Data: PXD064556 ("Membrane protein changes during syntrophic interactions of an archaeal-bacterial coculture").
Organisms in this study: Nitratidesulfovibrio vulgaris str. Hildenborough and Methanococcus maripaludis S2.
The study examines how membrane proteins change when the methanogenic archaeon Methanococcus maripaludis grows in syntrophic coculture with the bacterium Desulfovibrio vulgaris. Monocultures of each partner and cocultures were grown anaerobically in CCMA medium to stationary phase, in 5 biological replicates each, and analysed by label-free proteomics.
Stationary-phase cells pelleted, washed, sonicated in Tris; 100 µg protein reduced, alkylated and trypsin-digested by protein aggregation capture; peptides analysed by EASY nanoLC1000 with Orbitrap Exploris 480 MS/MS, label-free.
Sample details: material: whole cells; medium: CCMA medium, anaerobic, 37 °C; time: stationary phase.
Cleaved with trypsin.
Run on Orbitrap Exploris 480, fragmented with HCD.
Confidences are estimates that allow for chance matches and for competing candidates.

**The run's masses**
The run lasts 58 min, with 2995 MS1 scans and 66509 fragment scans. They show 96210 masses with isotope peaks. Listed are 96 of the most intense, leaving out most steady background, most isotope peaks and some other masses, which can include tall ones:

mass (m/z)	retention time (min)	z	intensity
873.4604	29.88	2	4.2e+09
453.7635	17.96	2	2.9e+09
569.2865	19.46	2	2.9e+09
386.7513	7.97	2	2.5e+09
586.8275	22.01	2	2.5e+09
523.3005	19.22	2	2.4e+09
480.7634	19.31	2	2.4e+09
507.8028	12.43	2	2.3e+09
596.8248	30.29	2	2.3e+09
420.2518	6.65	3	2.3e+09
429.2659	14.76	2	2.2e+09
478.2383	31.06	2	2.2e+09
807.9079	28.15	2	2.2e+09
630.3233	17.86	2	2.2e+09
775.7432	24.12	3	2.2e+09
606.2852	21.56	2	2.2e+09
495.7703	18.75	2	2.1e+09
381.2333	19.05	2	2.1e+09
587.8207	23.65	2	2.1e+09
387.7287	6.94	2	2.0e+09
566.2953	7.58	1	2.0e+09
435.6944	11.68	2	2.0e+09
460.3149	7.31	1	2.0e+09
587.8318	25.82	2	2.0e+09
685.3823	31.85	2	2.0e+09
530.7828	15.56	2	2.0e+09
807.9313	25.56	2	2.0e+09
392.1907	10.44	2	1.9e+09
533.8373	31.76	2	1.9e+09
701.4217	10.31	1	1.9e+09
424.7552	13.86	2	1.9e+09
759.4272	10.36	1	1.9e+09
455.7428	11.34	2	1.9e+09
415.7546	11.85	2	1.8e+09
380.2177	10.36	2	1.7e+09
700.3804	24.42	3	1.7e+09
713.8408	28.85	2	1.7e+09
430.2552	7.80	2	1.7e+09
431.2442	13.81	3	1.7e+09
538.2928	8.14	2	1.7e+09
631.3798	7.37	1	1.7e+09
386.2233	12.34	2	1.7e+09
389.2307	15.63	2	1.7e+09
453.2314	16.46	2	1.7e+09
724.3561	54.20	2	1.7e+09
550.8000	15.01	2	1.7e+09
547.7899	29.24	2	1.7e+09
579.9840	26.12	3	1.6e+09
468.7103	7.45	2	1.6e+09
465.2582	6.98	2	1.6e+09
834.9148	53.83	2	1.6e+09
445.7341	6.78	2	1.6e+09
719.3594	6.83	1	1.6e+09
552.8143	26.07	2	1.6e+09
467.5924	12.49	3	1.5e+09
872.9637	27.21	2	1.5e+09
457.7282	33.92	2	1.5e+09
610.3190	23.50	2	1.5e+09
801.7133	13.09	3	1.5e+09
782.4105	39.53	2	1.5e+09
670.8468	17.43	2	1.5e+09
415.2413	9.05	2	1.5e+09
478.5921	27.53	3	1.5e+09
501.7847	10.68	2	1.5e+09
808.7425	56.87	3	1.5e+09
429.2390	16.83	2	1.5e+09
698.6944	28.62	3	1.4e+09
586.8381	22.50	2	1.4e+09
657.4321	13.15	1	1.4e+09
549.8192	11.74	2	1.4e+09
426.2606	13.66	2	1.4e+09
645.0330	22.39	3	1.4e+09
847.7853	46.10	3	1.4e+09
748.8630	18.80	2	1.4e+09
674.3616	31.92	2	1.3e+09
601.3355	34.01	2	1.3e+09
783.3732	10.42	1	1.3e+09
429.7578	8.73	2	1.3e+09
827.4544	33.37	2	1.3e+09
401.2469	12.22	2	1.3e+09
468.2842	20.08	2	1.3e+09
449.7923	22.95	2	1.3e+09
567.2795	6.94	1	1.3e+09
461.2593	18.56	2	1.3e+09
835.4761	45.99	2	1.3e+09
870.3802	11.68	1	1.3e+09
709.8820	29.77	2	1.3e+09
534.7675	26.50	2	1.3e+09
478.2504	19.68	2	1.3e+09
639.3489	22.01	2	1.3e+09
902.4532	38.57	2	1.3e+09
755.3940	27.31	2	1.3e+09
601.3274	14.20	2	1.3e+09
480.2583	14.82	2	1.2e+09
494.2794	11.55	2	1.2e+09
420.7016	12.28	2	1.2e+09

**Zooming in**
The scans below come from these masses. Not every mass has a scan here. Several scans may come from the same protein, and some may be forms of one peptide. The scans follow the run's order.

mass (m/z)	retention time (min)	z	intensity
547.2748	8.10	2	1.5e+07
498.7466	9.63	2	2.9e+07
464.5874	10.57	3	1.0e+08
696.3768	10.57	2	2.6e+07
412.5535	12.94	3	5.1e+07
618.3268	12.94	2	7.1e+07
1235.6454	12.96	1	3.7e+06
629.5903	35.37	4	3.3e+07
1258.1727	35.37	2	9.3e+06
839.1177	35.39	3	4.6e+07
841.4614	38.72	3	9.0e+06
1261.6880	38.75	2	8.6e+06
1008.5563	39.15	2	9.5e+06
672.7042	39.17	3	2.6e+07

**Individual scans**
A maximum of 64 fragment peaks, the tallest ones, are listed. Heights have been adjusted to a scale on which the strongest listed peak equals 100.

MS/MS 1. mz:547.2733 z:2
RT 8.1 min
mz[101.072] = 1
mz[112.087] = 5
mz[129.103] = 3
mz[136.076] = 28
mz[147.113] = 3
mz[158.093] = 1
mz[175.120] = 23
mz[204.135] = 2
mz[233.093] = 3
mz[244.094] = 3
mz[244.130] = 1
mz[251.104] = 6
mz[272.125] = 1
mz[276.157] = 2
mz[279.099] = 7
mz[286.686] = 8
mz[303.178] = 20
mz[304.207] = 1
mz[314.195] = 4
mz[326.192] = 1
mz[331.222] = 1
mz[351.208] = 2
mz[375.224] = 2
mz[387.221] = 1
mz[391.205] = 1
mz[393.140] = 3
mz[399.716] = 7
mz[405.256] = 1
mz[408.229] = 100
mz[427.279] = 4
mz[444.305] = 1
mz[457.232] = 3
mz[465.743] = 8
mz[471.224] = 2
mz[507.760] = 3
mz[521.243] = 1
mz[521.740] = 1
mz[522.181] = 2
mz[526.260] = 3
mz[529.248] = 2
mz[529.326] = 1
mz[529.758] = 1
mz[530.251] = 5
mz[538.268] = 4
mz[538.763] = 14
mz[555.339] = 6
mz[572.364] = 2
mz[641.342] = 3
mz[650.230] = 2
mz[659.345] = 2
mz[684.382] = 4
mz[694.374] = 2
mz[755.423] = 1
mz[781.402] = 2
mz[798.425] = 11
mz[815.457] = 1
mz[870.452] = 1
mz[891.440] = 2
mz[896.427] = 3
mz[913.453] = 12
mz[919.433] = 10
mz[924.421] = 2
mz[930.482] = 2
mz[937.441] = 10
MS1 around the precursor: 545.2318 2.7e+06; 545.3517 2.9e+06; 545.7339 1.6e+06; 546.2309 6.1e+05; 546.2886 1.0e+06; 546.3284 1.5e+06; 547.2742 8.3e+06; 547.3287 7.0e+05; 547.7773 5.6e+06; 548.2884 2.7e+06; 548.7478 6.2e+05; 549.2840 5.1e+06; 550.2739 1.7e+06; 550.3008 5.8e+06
Fragment ions:
y1 +R: 175.12
y2 +R: 331.22
y3 +I: 444.31
y4 +Q: 572.36
y4++: 286.69
y5++ +E: 351.21
y6 +N: 815.46
y6++: 408.23
y7 +D: 930.48
y7++: 465.74
b2 +YD: 279.10
b3 +N: 393.14
b4 +E: 522.18
b7 +QIR: 919.43
y1-NH3: 158.09
y2-NH3: 314.20
y3-NH3: 427.28
y4-NH3: 555.34
y5-NH3: 684.38
y6-NH3: 798.43
y6-NH3++: 399.72
y7-NH3: 913.45
y7-NH3++: 457.23
a2: 251.10
a7: 891.44
precursor-H2O++: 538.27
precursor-NH3++: 538.76
NE internal: 244.09
imm Q: 101.07
imm R-NH3: 112.09
imm Y: 136.08
Rank 1: YDNEQIRR
How sure: confident, 99%
Other contenders: none in contention

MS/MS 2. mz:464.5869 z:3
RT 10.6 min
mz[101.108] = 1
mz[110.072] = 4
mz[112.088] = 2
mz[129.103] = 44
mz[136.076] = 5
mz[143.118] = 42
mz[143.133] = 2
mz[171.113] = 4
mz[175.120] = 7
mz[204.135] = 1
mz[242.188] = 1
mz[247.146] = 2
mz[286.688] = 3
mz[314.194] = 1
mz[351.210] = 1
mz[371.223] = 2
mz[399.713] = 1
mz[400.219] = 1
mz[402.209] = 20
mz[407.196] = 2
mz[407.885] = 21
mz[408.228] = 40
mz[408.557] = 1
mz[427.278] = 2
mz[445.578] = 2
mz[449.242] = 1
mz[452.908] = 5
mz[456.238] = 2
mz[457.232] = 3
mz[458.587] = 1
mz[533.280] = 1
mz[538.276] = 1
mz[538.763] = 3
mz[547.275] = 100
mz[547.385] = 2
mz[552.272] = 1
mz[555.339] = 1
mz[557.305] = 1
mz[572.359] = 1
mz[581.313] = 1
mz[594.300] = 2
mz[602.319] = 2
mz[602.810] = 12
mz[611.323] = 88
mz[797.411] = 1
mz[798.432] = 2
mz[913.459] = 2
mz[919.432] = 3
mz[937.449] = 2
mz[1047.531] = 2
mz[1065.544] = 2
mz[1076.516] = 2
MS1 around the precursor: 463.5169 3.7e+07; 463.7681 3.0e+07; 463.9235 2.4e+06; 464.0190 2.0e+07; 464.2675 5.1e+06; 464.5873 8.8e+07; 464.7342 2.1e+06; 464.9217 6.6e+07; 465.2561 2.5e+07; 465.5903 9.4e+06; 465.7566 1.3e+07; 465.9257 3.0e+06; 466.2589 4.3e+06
Relative to scan 1, this peptide measures about 298.21 Da heavier. The peaks in common include that scan's y1, y4, y4++, y5++ and y6++.
Fragment ions:
y1 +R: 175.12
y4 +QIR: 572.36
y4++: 286.69
y5++ +E: 351.21
y6++ +N: 408.23
y8++ +YD: 547.28
y9++ +K: 611.32
y9+++: 407.89
y10+++ +I: 445.58
b2 +GI: 171.11
y2-NH3: 314.19
y3-NH3: 427.28
y4-NH3: 555.34
y6-NH3: 798.43
y6-NH3++: 399.71
y7-NH3: 913.46
y7-NH3++: 457.23
y8-NH3: 1076.52
y8-H2O++: 538.28
y8-NH3++: 538.76
y9-H2O++: 602.32
y9-NH3++: 602.81
a2: 143.12
precursor-H2O+++: 458.59
IK internal: 242.19
KYD internal: 407.20
imm K: 101.11
imm R-NH3: 112.09
imm Y: 136.08
Rank 1: GIKYDNEQIRR
How sure: confident, 99%
Other contenders: none in contention

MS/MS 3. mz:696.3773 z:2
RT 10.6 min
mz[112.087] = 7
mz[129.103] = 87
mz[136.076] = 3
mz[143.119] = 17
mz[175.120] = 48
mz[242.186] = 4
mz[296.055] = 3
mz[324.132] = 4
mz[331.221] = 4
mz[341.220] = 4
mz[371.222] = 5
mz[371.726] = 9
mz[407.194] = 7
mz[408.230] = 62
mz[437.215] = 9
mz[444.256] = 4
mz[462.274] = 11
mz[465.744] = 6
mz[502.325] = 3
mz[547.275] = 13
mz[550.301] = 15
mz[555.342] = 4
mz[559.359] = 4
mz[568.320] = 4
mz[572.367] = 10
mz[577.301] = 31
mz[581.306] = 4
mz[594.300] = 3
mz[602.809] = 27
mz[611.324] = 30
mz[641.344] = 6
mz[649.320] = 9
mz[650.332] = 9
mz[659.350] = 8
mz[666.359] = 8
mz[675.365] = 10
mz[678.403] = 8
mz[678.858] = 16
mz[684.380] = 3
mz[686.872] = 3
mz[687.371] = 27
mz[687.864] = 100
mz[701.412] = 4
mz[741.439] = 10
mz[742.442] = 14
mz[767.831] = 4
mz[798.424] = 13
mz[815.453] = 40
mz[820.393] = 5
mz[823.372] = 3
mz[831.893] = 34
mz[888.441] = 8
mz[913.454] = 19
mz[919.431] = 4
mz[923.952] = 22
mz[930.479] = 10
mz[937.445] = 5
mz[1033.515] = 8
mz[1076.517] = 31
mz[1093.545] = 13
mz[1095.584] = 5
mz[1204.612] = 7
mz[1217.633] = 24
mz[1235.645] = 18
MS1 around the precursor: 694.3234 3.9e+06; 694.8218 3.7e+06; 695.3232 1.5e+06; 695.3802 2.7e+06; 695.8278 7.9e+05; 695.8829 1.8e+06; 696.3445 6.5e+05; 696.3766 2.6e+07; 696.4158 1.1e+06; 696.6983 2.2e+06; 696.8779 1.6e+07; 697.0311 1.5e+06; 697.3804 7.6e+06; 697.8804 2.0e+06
The same neutral mass as scan 2, in a different charge state and at about the same time. Recurring here: scan 2's y1, y4, y6++, y8++ and y9++.
Fragment ions:
y1 +R: 175.12
y2 +R: 331.22
y4 +QI: 572.37
y5 +E: 701.41
y6 +N: 815.45
y6++: 408.23
y7 +D: 930.48
y7++: 465.74
y8 +Y: 1093.55
y8++: 547.28
y9++ +K: 611.32
b4: 462.27
b5 +D: 577.30
b7 +NE: 820.39
b10 +QIR: 1217.63
y4-NH3: 555.34
y5-NH3: 684.38
y6-NH3: 798.42
y7-NH3: 913.45
y8-NH3: 1076.52
y9-NH3: 1204.61
y9-NH3++: 602.81
y10-NH3++: 659.35
a2: 143.12
precursor-H2O++: 687.37
precursor-NH3++: 687.86
IK internal: 242.19
KYD internal: 407.19
imm R-NH3: 112.09
imm Y: 136.08
Rank 1: GIKYDNEQIRR
How sure: confident, 99%
Other contenders: none in contention

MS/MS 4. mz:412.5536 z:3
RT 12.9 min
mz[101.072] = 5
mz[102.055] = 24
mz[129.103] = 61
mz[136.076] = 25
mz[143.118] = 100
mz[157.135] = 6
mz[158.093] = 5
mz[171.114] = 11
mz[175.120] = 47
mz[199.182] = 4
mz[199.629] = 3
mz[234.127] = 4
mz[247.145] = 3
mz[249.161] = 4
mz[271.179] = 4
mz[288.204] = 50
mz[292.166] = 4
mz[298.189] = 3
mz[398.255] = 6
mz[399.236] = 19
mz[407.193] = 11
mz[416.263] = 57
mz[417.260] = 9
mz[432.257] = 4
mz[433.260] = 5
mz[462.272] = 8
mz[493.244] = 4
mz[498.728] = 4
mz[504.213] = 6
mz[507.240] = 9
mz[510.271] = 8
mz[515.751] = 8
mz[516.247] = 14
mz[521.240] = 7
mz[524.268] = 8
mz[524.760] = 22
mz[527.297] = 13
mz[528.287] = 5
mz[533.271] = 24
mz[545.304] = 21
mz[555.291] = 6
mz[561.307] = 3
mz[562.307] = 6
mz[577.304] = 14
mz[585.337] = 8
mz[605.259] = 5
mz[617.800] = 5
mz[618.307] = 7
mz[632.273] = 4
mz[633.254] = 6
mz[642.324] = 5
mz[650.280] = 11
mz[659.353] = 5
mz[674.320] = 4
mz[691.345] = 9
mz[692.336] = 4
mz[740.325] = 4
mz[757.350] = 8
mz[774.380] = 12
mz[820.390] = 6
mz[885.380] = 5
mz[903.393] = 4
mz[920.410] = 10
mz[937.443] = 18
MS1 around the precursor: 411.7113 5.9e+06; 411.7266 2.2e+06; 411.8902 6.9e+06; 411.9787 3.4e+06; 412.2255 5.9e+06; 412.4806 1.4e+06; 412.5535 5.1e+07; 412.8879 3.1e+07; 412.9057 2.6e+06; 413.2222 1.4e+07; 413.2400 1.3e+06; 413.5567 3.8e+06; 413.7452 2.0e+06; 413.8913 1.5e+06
Relative to scan 2, the neutral mass is about 156.10 Da lighter. Shared peaks include scan 2's b2 and y1. Moved by the same mass, divided by the ion's charge: scan 2's y4 to 416.26 (y3 here), y9++ to 533.27 (y8++ here).
Fragment ions:
y1 +R: 175.12
y2 +I: 288.20
y3 +Q: 416.26
y4 +E: 545.30
y5 +N: 659.35
y6 +D: 774.38
y7 +Y: 937.44
y8++ +K: 533.27
b2 +GI: 171.11
b4 +KY: 462.27
b5 +D: 577.30
b6 +N: 691.35
b7 +E: 820.39
y1-NH3: 158.09
y2-NH3: 271.18
y3-H2O: 398.26
y3-NH3: 399.24
y4-H2O: 527.30
y4-NH3: 528.29
y5-NH3: 642.32
y6-NH3: 757.35
y7-NH3: 920.41
y8-H2O++: 524.27
y8-NH3++: 524.76
b6-NH3: 674.32
a2: 143.12
KY internal: 292.17
KYD internal: 407.19
KYDN internal: 521.24
imm Q: 101.07
imm E: 102.06
imm Y: 136.08
Rank 1: GIKYDNEQIR
How sure: confident, 99%
Other contenders: none in contention

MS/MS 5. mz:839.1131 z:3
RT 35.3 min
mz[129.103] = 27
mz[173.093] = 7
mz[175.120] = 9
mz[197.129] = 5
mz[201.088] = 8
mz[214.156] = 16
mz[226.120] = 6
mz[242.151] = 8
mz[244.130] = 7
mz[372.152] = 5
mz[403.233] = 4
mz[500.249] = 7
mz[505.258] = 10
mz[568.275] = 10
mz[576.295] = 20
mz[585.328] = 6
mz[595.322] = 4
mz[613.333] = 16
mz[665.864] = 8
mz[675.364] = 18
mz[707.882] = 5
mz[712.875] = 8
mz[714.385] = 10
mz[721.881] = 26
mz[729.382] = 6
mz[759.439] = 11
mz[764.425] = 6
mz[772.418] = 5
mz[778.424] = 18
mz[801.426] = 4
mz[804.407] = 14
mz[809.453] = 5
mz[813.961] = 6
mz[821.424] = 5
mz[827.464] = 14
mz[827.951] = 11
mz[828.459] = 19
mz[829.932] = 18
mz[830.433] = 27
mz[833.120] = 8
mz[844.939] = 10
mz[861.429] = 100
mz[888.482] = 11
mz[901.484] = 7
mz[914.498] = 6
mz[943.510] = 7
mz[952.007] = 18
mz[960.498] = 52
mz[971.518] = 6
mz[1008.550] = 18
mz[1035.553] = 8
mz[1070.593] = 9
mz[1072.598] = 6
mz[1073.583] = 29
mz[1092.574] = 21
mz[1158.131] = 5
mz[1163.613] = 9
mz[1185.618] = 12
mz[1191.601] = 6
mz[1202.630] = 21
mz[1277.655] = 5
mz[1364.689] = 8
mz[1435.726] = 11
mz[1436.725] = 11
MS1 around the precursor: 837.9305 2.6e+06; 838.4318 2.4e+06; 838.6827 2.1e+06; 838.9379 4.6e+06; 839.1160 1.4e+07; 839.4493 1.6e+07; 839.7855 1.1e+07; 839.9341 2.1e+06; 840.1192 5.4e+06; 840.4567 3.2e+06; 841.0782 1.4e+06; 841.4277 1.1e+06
Fragment ions:
y1 +R: 175.12
y4 +AQM: 505.26
y5 +A: 576.30
y6 +V: 675.36
y7 +E: 804.41
y8 +G: 861.43
y9 +V: 960.50
y10 +L: 1073.58
y11 +E: 1202.63
y12++ +K: 665.86
y15++ +GVD: 801.43
y16++ +S: 844.94
y17++ +I: 901.48
y18++ +T: 952.01
y19++ +L: 1008.55
y20++ +K: 1072.60
y22++ +GN: 1158.13
y22+++: 772.42
b2 +AE: 201.09
b4 +GN: 372.15
b5 +K: 500.25
b6 +L: 613.33
b7 +T: 714.39
b8 +I: 827.46
b9 +S: 914.50
b10 +G: 971.52
b11 +V: 1070.59
b12 +D: 1185.62
b14++ +KE: 721.88
b15++ +L: 778.42
b16++ +V: 827.95
b6-H2O: 595.32
b8-H2O: 809.45
b14-H2O++: 712.88
a2: 173.09
DK internal: 244.13
b16++ M+1: 828.46
Rank 1: AEGNKLTISGVDKELVGEVAAQMR
How sure: confident, 99%
Other contenders: none in contention
Likely co-fragmented peptide: QIASNAGFEGSIVVER [z=2] - b2 242.15, y3 403.23, y7 759.44, y8 888.48, y9 1035.55, y10 1092.57, y11 1163.61, y12 1277.66, y13 1364.69, y14 1435.73

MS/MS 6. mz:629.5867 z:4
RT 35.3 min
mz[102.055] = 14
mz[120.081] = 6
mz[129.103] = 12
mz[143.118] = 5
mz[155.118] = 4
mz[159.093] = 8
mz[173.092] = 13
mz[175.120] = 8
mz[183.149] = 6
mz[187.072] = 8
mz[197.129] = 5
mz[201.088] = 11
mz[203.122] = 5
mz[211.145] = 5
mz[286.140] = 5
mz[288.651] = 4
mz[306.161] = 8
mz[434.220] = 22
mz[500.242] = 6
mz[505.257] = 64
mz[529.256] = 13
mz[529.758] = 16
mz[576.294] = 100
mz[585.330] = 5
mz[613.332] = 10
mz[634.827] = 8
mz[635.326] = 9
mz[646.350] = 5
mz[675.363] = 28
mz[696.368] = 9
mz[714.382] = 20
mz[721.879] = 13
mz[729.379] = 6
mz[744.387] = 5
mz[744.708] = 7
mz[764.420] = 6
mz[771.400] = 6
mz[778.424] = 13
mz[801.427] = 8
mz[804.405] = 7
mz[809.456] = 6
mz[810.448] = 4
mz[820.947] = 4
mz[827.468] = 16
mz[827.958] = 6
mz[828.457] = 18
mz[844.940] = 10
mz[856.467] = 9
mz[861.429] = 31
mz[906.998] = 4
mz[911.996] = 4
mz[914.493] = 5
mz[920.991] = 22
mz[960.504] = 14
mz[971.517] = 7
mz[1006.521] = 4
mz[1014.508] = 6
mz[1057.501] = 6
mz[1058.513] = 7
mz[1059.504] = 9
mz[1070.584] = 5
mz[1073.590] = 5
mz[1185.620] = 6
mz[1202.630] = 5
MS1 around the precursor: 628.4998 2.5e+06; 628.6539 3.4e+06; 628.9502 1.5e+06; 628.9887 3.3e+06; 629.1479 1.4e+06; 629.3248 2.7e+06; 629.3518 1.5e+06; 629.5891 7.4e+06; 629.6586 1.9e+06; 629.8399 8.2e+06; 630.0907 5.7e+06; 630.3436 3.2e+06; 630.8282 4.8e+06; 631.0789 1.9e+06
The same neutral mass as scan 5, at another charge and at about the same time. The peaks in common include scan 5's y6, y7, y8, y9, y10, y11, y15++ and y16++.
Fragment ions:
y1 +R: 175.12
y2 +M: 306.16
y3 +Q: 434.22
y4 +A: 505.26
y5 +A: 576.29
y5++: 288.65
y6 +V: 675.36
y7 +E: 804.41
y8 +G: 861.43
y9 +V: 960.50
y10 +L: 1073.59
y11 +E: 1202.63
y15++: 801.43
y16++ +S: 844.94
b2 +AE: 201.09
b6: 613.33
b7 +T: 714.38
b8 +I: 827.47
b9 +S: 914.49
b10 +G: 971.52
b11 +V: 1070.58
b12 +D: 1185.62
b14++ +KE: 721.88
b15++ +L: 778.42
b16++ +V: 827.96
b17++ +G: 856.47
b18++ +E: 920.99
b7-H2O: 696.37
b8-H2O: 809.46
a2: 173.09
EG internal: 187.07
VGE internal: 286.14
imm E: 102.06
Rank 1: AEGNKLTISGVDKELVGEVAAQMR
How sure: confident, 99%
Other contenders: none in contention

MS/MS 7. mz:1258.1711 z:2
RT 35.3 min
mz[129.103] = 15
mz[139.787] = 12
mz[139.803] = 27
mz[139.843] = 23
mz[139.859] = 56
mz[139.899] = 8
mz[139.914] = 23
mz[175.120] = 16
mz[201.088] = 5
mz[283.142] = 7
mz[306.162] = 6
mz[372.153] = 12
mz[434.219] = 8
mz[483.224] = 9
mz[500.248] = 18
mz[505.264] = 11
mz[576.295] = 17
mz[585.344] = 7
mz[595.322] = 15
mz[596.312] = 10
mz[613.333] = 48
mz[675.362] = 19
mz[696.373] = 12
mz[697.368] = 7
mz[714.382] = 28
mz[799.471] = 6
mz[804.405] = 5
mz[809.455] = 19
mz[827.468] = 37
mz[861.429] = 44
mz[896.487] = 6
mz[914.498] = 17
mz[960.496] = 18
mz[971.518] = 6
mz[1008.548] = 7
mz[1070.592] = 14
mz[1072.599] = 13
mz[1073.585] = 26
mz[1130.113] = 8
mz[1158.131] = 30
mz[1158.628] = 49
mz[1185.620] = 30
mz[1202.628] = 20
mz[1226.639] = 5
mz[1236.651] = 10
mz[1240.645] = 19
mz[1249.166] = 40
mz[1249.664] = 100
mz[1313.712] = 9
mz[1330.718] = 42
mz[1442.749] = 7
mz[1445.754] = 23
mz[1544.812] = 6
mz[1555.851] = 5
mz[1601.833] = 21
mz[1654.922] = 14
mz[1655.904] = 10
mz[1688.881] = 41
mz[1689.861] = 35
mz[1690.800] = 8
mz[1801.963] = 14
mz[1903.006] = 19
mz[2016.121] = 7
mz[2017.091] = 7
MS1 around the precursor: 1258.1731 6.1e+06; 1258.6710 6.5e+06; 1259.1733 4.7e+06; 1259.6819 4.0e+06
Same neutral mass as scan 6, at another charge and at about the same time. The peaks in common include that scan's y4, y5, y6, y7, y8, y9, y10 and y11.
Fragment ions:
y1 +R: 175.12
y2 +M: 306.16
y3 +Q: 434.22
y4 +A: 505.26
y5 +A: 576.30
y6 +V: 675.36
y7 +E: 804.41
y8 +G: 861.43
y9 +V: 960.50
y10 +L: 1073.59
y11 +E: 1202.63
y12 +K: 1330.72
y13 +D: 1445.75
y14 +V: 1544.81
y15 +G: 1601.83
y16 +S: 1688.88
y17 +I: 1801.96
y18 +T: 1903.01
y19++ +L: 1008.55
y20++ +K: 1072.60
y22++ +GN: 1158.13
b2 +AE: 201.09
b4 +GN: 372.15
b5 +K: 500.25
b6 +L: 613.33
b7 +T: 714.38
b8 +I: 827.47
b9 +S: 914.50
b10 +G: 971.52
b11 +V: 1070.59
b12 +D: 1185.62
b13 +K: 1313.71
b14 +E: 1442.75
b15 +L: 1555.85
b16 +V: 1654.92
b5-NH3: 483.22
b6-H2O: 595.32
b6-NH3: 596.31
b7-H2O: 696.37
b8-H2O: 809.46
b9-H2O: 896.49
a8: 799.47
precursor-H2O++: 1249.17
precursor-NH3++: 1249.66
y22++ M+1: 1158.63
Rank 1: AEGNKLTISGVDKELVGEVAAQMR
How sure: confident, 99%
Other contenders: none in contention

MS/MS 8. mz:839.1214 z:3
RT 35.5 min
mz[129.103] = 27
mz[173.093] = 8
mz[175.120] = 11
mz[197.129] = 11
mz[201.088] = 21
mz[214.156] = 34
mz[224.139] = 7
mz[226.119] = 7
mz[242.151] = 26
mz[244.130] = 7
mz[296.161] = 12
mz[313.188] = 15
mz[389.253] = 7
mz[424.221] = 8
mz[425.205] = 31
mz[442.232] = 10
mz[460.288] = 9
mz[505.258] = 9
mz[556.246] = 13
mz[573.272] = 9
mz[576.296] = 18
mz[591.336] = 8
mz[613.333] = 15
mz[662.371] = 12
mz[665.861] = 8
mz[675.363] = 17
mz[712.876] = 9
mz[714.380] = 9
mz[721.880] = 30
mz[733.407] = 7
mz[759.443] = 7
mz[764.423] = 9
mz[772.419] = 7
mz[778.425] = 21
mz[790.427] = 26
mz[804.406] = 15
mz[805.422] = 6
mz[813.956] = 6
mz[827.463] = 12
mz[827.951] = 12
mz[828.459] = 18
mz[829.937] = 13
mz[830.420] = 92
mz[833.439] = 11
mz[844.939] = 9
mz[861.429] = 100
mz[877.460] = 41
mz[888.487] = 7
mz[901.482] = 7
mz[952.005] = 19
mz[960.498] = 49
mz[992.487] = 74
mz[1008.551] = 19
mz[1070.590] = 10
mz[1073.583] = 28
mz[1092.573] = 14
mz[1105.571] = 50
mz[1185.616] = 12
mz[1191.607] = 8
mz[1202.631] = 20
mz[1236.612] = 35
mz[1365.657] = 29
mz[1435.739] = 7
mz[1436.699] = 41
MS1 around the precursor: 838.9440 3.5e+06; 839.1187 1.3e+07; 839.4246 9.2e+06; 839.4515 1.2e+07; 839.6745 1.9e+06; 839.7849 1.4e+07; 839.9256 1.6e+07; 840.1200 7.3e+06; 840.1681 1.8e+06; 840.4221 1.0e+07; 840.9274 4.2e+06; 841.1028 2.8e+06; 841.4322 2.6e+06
The same neutral mass as scan 7, at another charge and at about the same time. Recurring here: that scan's y5, y6, y7, y8, y9, y10, y11 and y19++.
Fragment ions:
y1 +R: 175.12
y4 +AQM: 505.26
y5 +A: 576.30
y6 +V: 675.36
y7 +E: 804.41
y8 +G: 861.43
y9 +V: 960.50
y10 +L: 1073.58
y11 +E: 1202.63
y12++ +K: 665.86
y16++: 844.94
y17++ +I: 901.48
y18++ +T: 952.01
y19++ +L: 1008.55
y22+++ +GNK: 772.42
b2 +AE: 201.09
b6: 613.33
b7 +T: 714.38
b8 +I: 827.46
b11 +SGV: 1070.59
b12 +D: 1185.62
b14++ +KE: 721.88
b15++ +L: 778.43
b16++ +V: 827.95
b14-H2O++: 712.88
a2: 173.09
precursor-NH3+++: 833.44
VAA internal: 242.15
DK internal: 244.13
b16++ M+1: 828.46
Rank 1: AEGNKLTISGVDKELVGEVAAQMR
How sure: confident, 99%
Other contenders: none in contention

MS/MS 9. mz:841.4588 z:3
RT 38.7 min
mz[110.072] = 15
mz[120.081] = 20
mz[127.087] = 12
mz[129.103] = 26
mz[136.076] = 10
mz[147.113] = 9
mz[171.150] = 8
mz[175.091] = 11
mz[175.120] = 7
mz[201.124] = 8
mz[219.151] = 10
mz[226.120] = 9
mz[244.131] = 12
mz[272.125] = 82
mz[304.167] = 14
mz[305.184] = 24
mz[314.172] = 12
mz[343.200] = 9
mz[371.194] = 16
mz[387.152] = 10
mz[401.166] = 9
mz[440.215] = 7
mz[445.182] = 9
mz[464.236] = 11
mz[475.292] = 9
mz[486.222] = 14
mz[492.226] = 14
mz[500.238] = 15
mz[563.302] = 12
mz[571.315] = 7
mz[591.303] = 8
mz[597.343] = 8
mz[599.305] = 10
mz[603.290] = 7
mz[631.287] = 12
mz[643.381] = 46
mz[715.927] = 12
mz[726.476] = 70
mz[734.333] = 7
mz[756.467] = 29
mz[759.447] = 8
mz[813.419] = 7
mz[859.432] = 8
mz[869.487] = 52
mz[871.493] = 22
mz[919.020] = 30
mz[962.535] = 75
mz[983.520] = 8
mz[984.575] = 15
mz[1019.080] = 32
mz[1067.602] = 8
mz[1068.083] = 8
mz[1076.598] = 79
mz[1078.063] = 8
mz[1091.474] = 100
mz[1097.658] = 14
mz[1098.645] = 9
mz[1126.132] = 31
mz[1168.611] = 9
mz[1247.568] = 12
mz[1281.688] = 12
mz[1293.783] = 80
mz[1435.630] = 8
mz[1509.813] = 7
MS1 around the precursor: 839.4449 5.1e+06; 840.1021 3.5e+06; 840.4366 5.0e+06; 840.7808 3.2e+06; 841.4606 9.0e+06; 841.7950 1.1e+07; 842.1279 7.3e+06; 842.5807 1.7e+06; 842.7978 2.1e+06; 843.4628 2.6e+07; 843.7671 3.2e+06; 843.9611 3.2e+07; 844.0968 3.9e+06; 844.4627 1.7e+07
Fragment ions:
y1 +K: 147.11
y3 +SA: 305.18
y5 +GI: 475.29
y7 +PA: 643.38
y8 +L: 756.47
y9 +D: 871.49
y10 +I: 984.58
y11 +L: 1097.66
y13 +PV: 1293.78
y14++ +H: 715.93
y15++ +S: 759.45
y17++ +GY: 869.49
y18++ +V: 919.02
y19++ +S: 962.54
y20++ +L: 1019.08
y21++ +D: 1076.60
y22++ +V: 1126.13
b3 +GDV: 272.13
b4 +V: 371.19
b5 +D: 486.22
b6 +L: 599.31
y1-H2O: 129.10
y2-NH3: 201.12
y21-NH3++: 1068.08
a3: 244.13
a4: 343.20
a6: 571.32
PAG internal: 226.12
DVV internal: 314.17
imm H: 110.07
imm Y: 136.08
Rank 1: GDVVDLSVGYSHPVLIDLPAGISAK
How sure: confident, 99%
Other contenders: none in contention

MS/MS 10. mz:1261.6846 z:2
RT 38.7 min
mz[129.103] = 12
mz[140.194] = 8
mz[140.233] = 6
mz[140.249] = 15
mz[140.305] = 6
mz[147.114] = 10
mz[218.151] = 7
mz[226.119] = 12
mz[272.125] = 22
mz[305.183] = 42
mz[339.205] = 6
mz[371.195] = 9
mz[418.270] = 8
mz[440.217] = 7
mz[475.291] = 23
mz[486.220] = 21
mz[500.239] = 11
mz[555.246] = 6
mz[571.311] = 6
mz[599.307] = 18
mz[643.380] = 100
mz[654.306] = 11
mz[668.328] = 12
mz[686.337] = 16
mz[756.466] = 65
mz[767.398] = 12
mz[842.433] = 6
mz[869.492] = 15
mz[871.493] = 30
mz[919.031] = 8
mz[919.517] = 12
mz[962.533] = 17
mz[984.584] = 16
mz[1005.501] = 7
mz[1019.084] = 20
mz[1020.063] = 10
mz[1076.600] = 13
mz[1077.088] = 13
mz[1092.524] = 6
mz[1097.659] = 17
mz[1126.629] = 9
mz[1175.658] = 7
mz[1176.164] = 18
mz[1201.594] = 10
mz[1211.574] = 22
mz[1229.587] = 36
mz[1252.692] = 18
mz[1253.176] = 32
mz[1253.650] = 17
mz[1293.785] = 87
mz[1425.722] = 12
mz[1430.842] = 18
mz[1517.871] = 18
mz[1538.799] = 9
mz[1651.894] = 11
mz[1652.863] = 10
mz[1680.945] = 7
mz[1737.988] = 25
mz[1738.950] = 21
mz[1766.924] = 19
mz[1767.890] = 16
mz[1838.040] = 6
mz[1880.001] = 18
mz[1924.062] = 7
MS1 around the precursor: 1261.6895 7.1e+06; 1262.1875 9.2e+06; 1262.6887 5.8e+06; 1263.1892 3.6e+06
Same neutral mass as scan 9, in a different charge state and at about the same time. The peaks in common include that scan's y10, y11, y13, y17++, y18++, y19++, y20++ and y21++.
Fragment ions:
y1 +K: 147.11
y2 +A: 218.15
y3 +S: 305.18
y4 +I: 418.27
y5 +G: 475.29
y7 +PA: 643.38
y8 +L: 756.47
y9 +D: 871.49
y10 +I: 984.58
y11 +L: 1097.66
y13 +PV: 1293.79
y14 +H: 1430.84
y15 +S: 1517.87
y16 +Y: 1680.95
y17 +G: 1737.99
y17++: 869.49
y18++ +V: 919.03
y19 +S: 1924.06
y19++: 962.53
y20++ +L: 1019.08
y21++ +D: 1076.60
y23++ +VV: 1175.66
b3 +GDV: 272.13
b4 +V: 371.20
b5 +D: 486.22
b6 +L: 599.31
b7 +S: 686.34
b9 +VG: 842.43
b10 +Y: 1005.50
b11 +S: 1092.52
b12 +H: 1229.59
b14 +PV: 1425.72
b15 +L: 1538.80
b16 +I: 1651.89
b17 +D: 1766.92
b18 +L: 1880.00
y1-H2O: 129.10
b7-H2O: 668.33
b8-H2O: 767.40
b12-H2O: 1211.57
a6: 571.31
a12: 1201.59
precursor-H2O++: 1252.69
precursor-NH3++: 1253.18
PAG internal: 226.12
LPAG internal: 339.21
y23++ M+1: 1176.16
Rank 1: GDVVDLSVGYSHPVLIDLPAGISAK
How sure: confident, 99%
Other contenders: none in contention

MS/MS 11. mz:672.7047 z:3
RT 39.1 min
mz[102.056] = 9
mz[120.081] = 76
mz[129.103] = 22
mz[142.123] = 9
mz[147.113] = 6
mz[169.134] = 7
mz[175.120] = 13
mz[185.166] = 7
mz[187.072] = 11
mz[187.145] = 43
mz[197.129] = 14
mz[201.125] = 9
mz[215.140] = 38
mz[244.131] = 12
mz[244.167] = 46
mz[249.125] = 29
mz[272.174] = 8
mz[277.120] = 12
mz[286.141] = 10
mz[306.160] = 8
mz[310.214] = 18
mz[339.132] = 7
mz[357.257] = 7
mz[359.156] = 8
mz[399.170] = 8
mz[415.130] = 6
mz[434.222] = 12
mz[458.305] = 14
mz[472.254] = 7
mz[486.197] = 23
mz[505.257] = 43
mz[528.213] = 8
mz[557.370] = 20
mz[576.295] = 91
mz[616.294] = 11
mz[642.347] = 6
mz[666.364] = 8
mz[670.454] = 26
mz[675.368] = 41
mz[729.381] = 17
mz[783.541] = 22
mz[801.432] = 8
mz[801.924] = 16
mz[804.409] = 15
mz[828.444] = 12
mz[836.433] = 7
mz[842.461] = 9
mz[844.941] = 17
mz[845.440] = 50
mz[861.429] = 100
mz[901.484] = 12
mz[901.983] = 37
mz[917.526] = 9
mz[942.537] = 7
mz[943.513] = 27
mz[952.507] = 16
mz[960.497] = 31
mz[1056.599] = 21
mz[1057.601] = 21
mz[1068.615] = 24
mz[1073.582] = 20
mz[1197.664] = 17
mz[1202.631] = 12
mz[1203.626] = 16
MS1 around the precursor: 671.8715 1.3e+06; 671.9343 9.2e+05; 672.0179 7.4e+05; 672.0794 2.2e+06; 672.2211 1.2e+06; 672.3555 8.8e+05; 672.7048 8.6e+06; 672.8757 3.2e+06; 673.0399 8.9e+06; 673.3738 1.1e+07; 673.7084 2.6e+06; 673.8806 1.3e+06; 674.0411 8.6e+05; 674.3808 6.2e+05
Compared with scan 5, this peptide measures about 499.23 Da lighter. Recurring here: that scan's y6, y7, y8, y9, y10, y11, y16++ and y17++.
Fragment ions:
y1 +R: 175.12
y2 +M: 306.16
y3 +Q: 434.22
y4 +A: 505.26
y5 +A: 576.30
y6 +V: 675.37
y7 +E: 804.41
y8 +G: 861.43
y9 +V: 960.50
y10 +L: 1073.58
y11 +E: 1202.63
y16++: 844.94
y17++ +I: 901.48
b2 +LT: 215.14
b9: 943.51
b10 +L: 1056.60
y16-NH3++: 836.43
b2-H2O: 197.13
b3-H2O: 310.21
a2: 187.15
GE internal: 187.07
IS internal: 201.13
DK internal: 244.13
VGE internal: 286.14
SGVD internal: 359.16
imm E: 102.06
b10 M+1: 1057.60
y11 M+1: 1203.63
Rank 1: LTISGVDKELVGEVAAQMR
How sure: confident, 99%
Other contenders: none in contention

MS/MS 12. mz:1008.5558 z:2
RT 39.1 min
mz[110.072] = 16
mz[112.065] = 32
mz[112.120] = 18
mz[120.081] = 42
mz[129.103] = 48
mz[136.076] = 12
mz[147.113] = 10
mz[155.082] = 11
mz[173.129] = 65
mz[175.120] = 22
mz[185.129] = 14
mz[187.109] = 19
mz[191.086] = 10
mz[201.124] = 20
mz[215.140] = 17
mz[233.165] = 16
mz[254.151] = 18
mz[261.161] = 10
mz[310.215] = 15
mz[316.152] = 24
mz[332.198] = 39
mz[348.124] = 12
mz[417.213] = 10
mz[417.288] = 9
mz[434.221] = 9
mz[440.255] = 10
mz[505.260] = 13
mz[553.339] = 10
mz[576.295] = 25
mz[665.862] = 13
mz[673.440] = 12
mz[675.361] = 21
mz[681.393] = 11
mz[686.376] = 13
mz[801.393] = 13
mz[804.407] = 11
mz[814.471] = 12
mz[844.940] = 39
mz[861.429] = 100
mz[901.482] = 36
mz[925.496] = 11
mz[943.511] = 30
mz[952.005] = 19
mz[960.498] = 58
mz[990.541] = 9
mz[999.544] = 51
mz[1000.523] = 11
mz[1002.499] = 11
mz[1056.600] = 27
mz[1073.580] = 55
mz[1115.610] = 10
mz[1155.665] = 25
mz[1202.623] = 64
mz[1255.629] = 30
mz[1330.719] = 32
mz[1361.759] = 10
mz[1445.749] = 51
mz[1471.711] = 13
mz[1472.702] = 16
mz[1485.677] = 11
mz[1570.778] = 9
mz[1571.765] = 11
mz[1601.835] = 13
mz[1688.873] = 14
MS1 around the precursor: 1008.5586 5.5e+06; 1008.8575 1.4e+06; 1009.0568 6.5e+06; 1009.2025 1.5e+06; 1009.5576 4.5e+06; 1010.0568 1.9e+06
The same neutral mass as scan 11, at another charge and at about the same time. Shared peaks include scan 11's y6, y7, y8, y9, y10, y11, y16++ and y17++.
Fragment ions:
y1 +R: 175.12
y3 +QM: 434.22
y4 +A: 505.26
y5 +A: 576.30
y6 +V: 675.36
y7 +E: 804.41
y8 +G: 861.43
y9 +V: 960.50
y10 +L: 1073.58
y11 +E: 1202.62
y12 +K: 1330.72
y12++: 665.86
y13 +D: 1445.75
y15 +GV: 1601.84
y16 +S: 1688.87
y16++: 844.94
y17++ +I: 901.48
y18++ +T: 952.01
b2 +LT: 215.14
b7: 686.38
b8 +K: 814.47
b9 +E: 943.51
b10 +L: 1056.60
b11 +V: 1155.67
b3-H2O: 310.22
b6-H2O: 553.34
b9-H2O: 925.50
precursor-H2O++: 999.54
IS-CO internal: 173.13
IS internal: 201.12
Rank 1: LTISGVDKELVGEVAAQMR
How sure: confident, 99%
Other contenders: none in contention
Likely co-fragmented peptide: IAFIVDTPESEYYGIAVK [z=2] - y1 147.11, b2 185.13, b3 332.20, y11 1255.63, y13 1471.71, y14 1570.78

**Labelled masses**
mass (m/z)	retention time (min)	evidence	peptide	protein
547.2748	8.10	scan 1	YDNEQIRR	rplF
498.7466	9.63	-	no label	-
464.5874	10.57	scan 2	GIKYDNEQIRR	rplF
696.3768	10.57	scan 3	GIKYDNEQIRR	rplF
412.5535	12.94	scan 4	GIKYDNEQIR	rplF
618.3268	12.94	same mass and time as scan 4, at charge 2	GIKYDNEQIR	rplF
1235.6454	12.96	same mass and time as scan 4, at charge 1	GIKYDNEQIR	rplF
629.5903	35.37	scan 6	AEGNKLTISGVDKELVGEVAAQMR	rplF
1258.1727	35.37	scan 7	AEGNKLTISGVDKELVGEVAAQMR	rplF
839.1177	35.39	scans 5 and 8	AEGNKLTISGVDKELVGEVAAQMR	rplF
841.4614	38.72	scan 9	GDVVDLSVGYSHPVLIDLPAGISAK	rplF
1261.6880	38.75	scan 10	GDVVDLSVGYSHPVLIDLPAGISAK	rplF
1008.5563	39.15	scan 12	LTISGVDKELVGEVAAQMR	rplF
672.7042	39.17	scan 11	LTISGVDKELVGEVAAQMR	rplF

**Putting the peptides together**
- Scans 1, 2, 3, 4, 5, 6, 7, 8, 9, 10, 11 and 12: 6 peptides of Large ribosomal subunit protein uL6 (rplF, Q72CG5, Nitratidesulfovibrio vulgaris). These scans cover residues 100-148 and 160-170 of its 179 residues.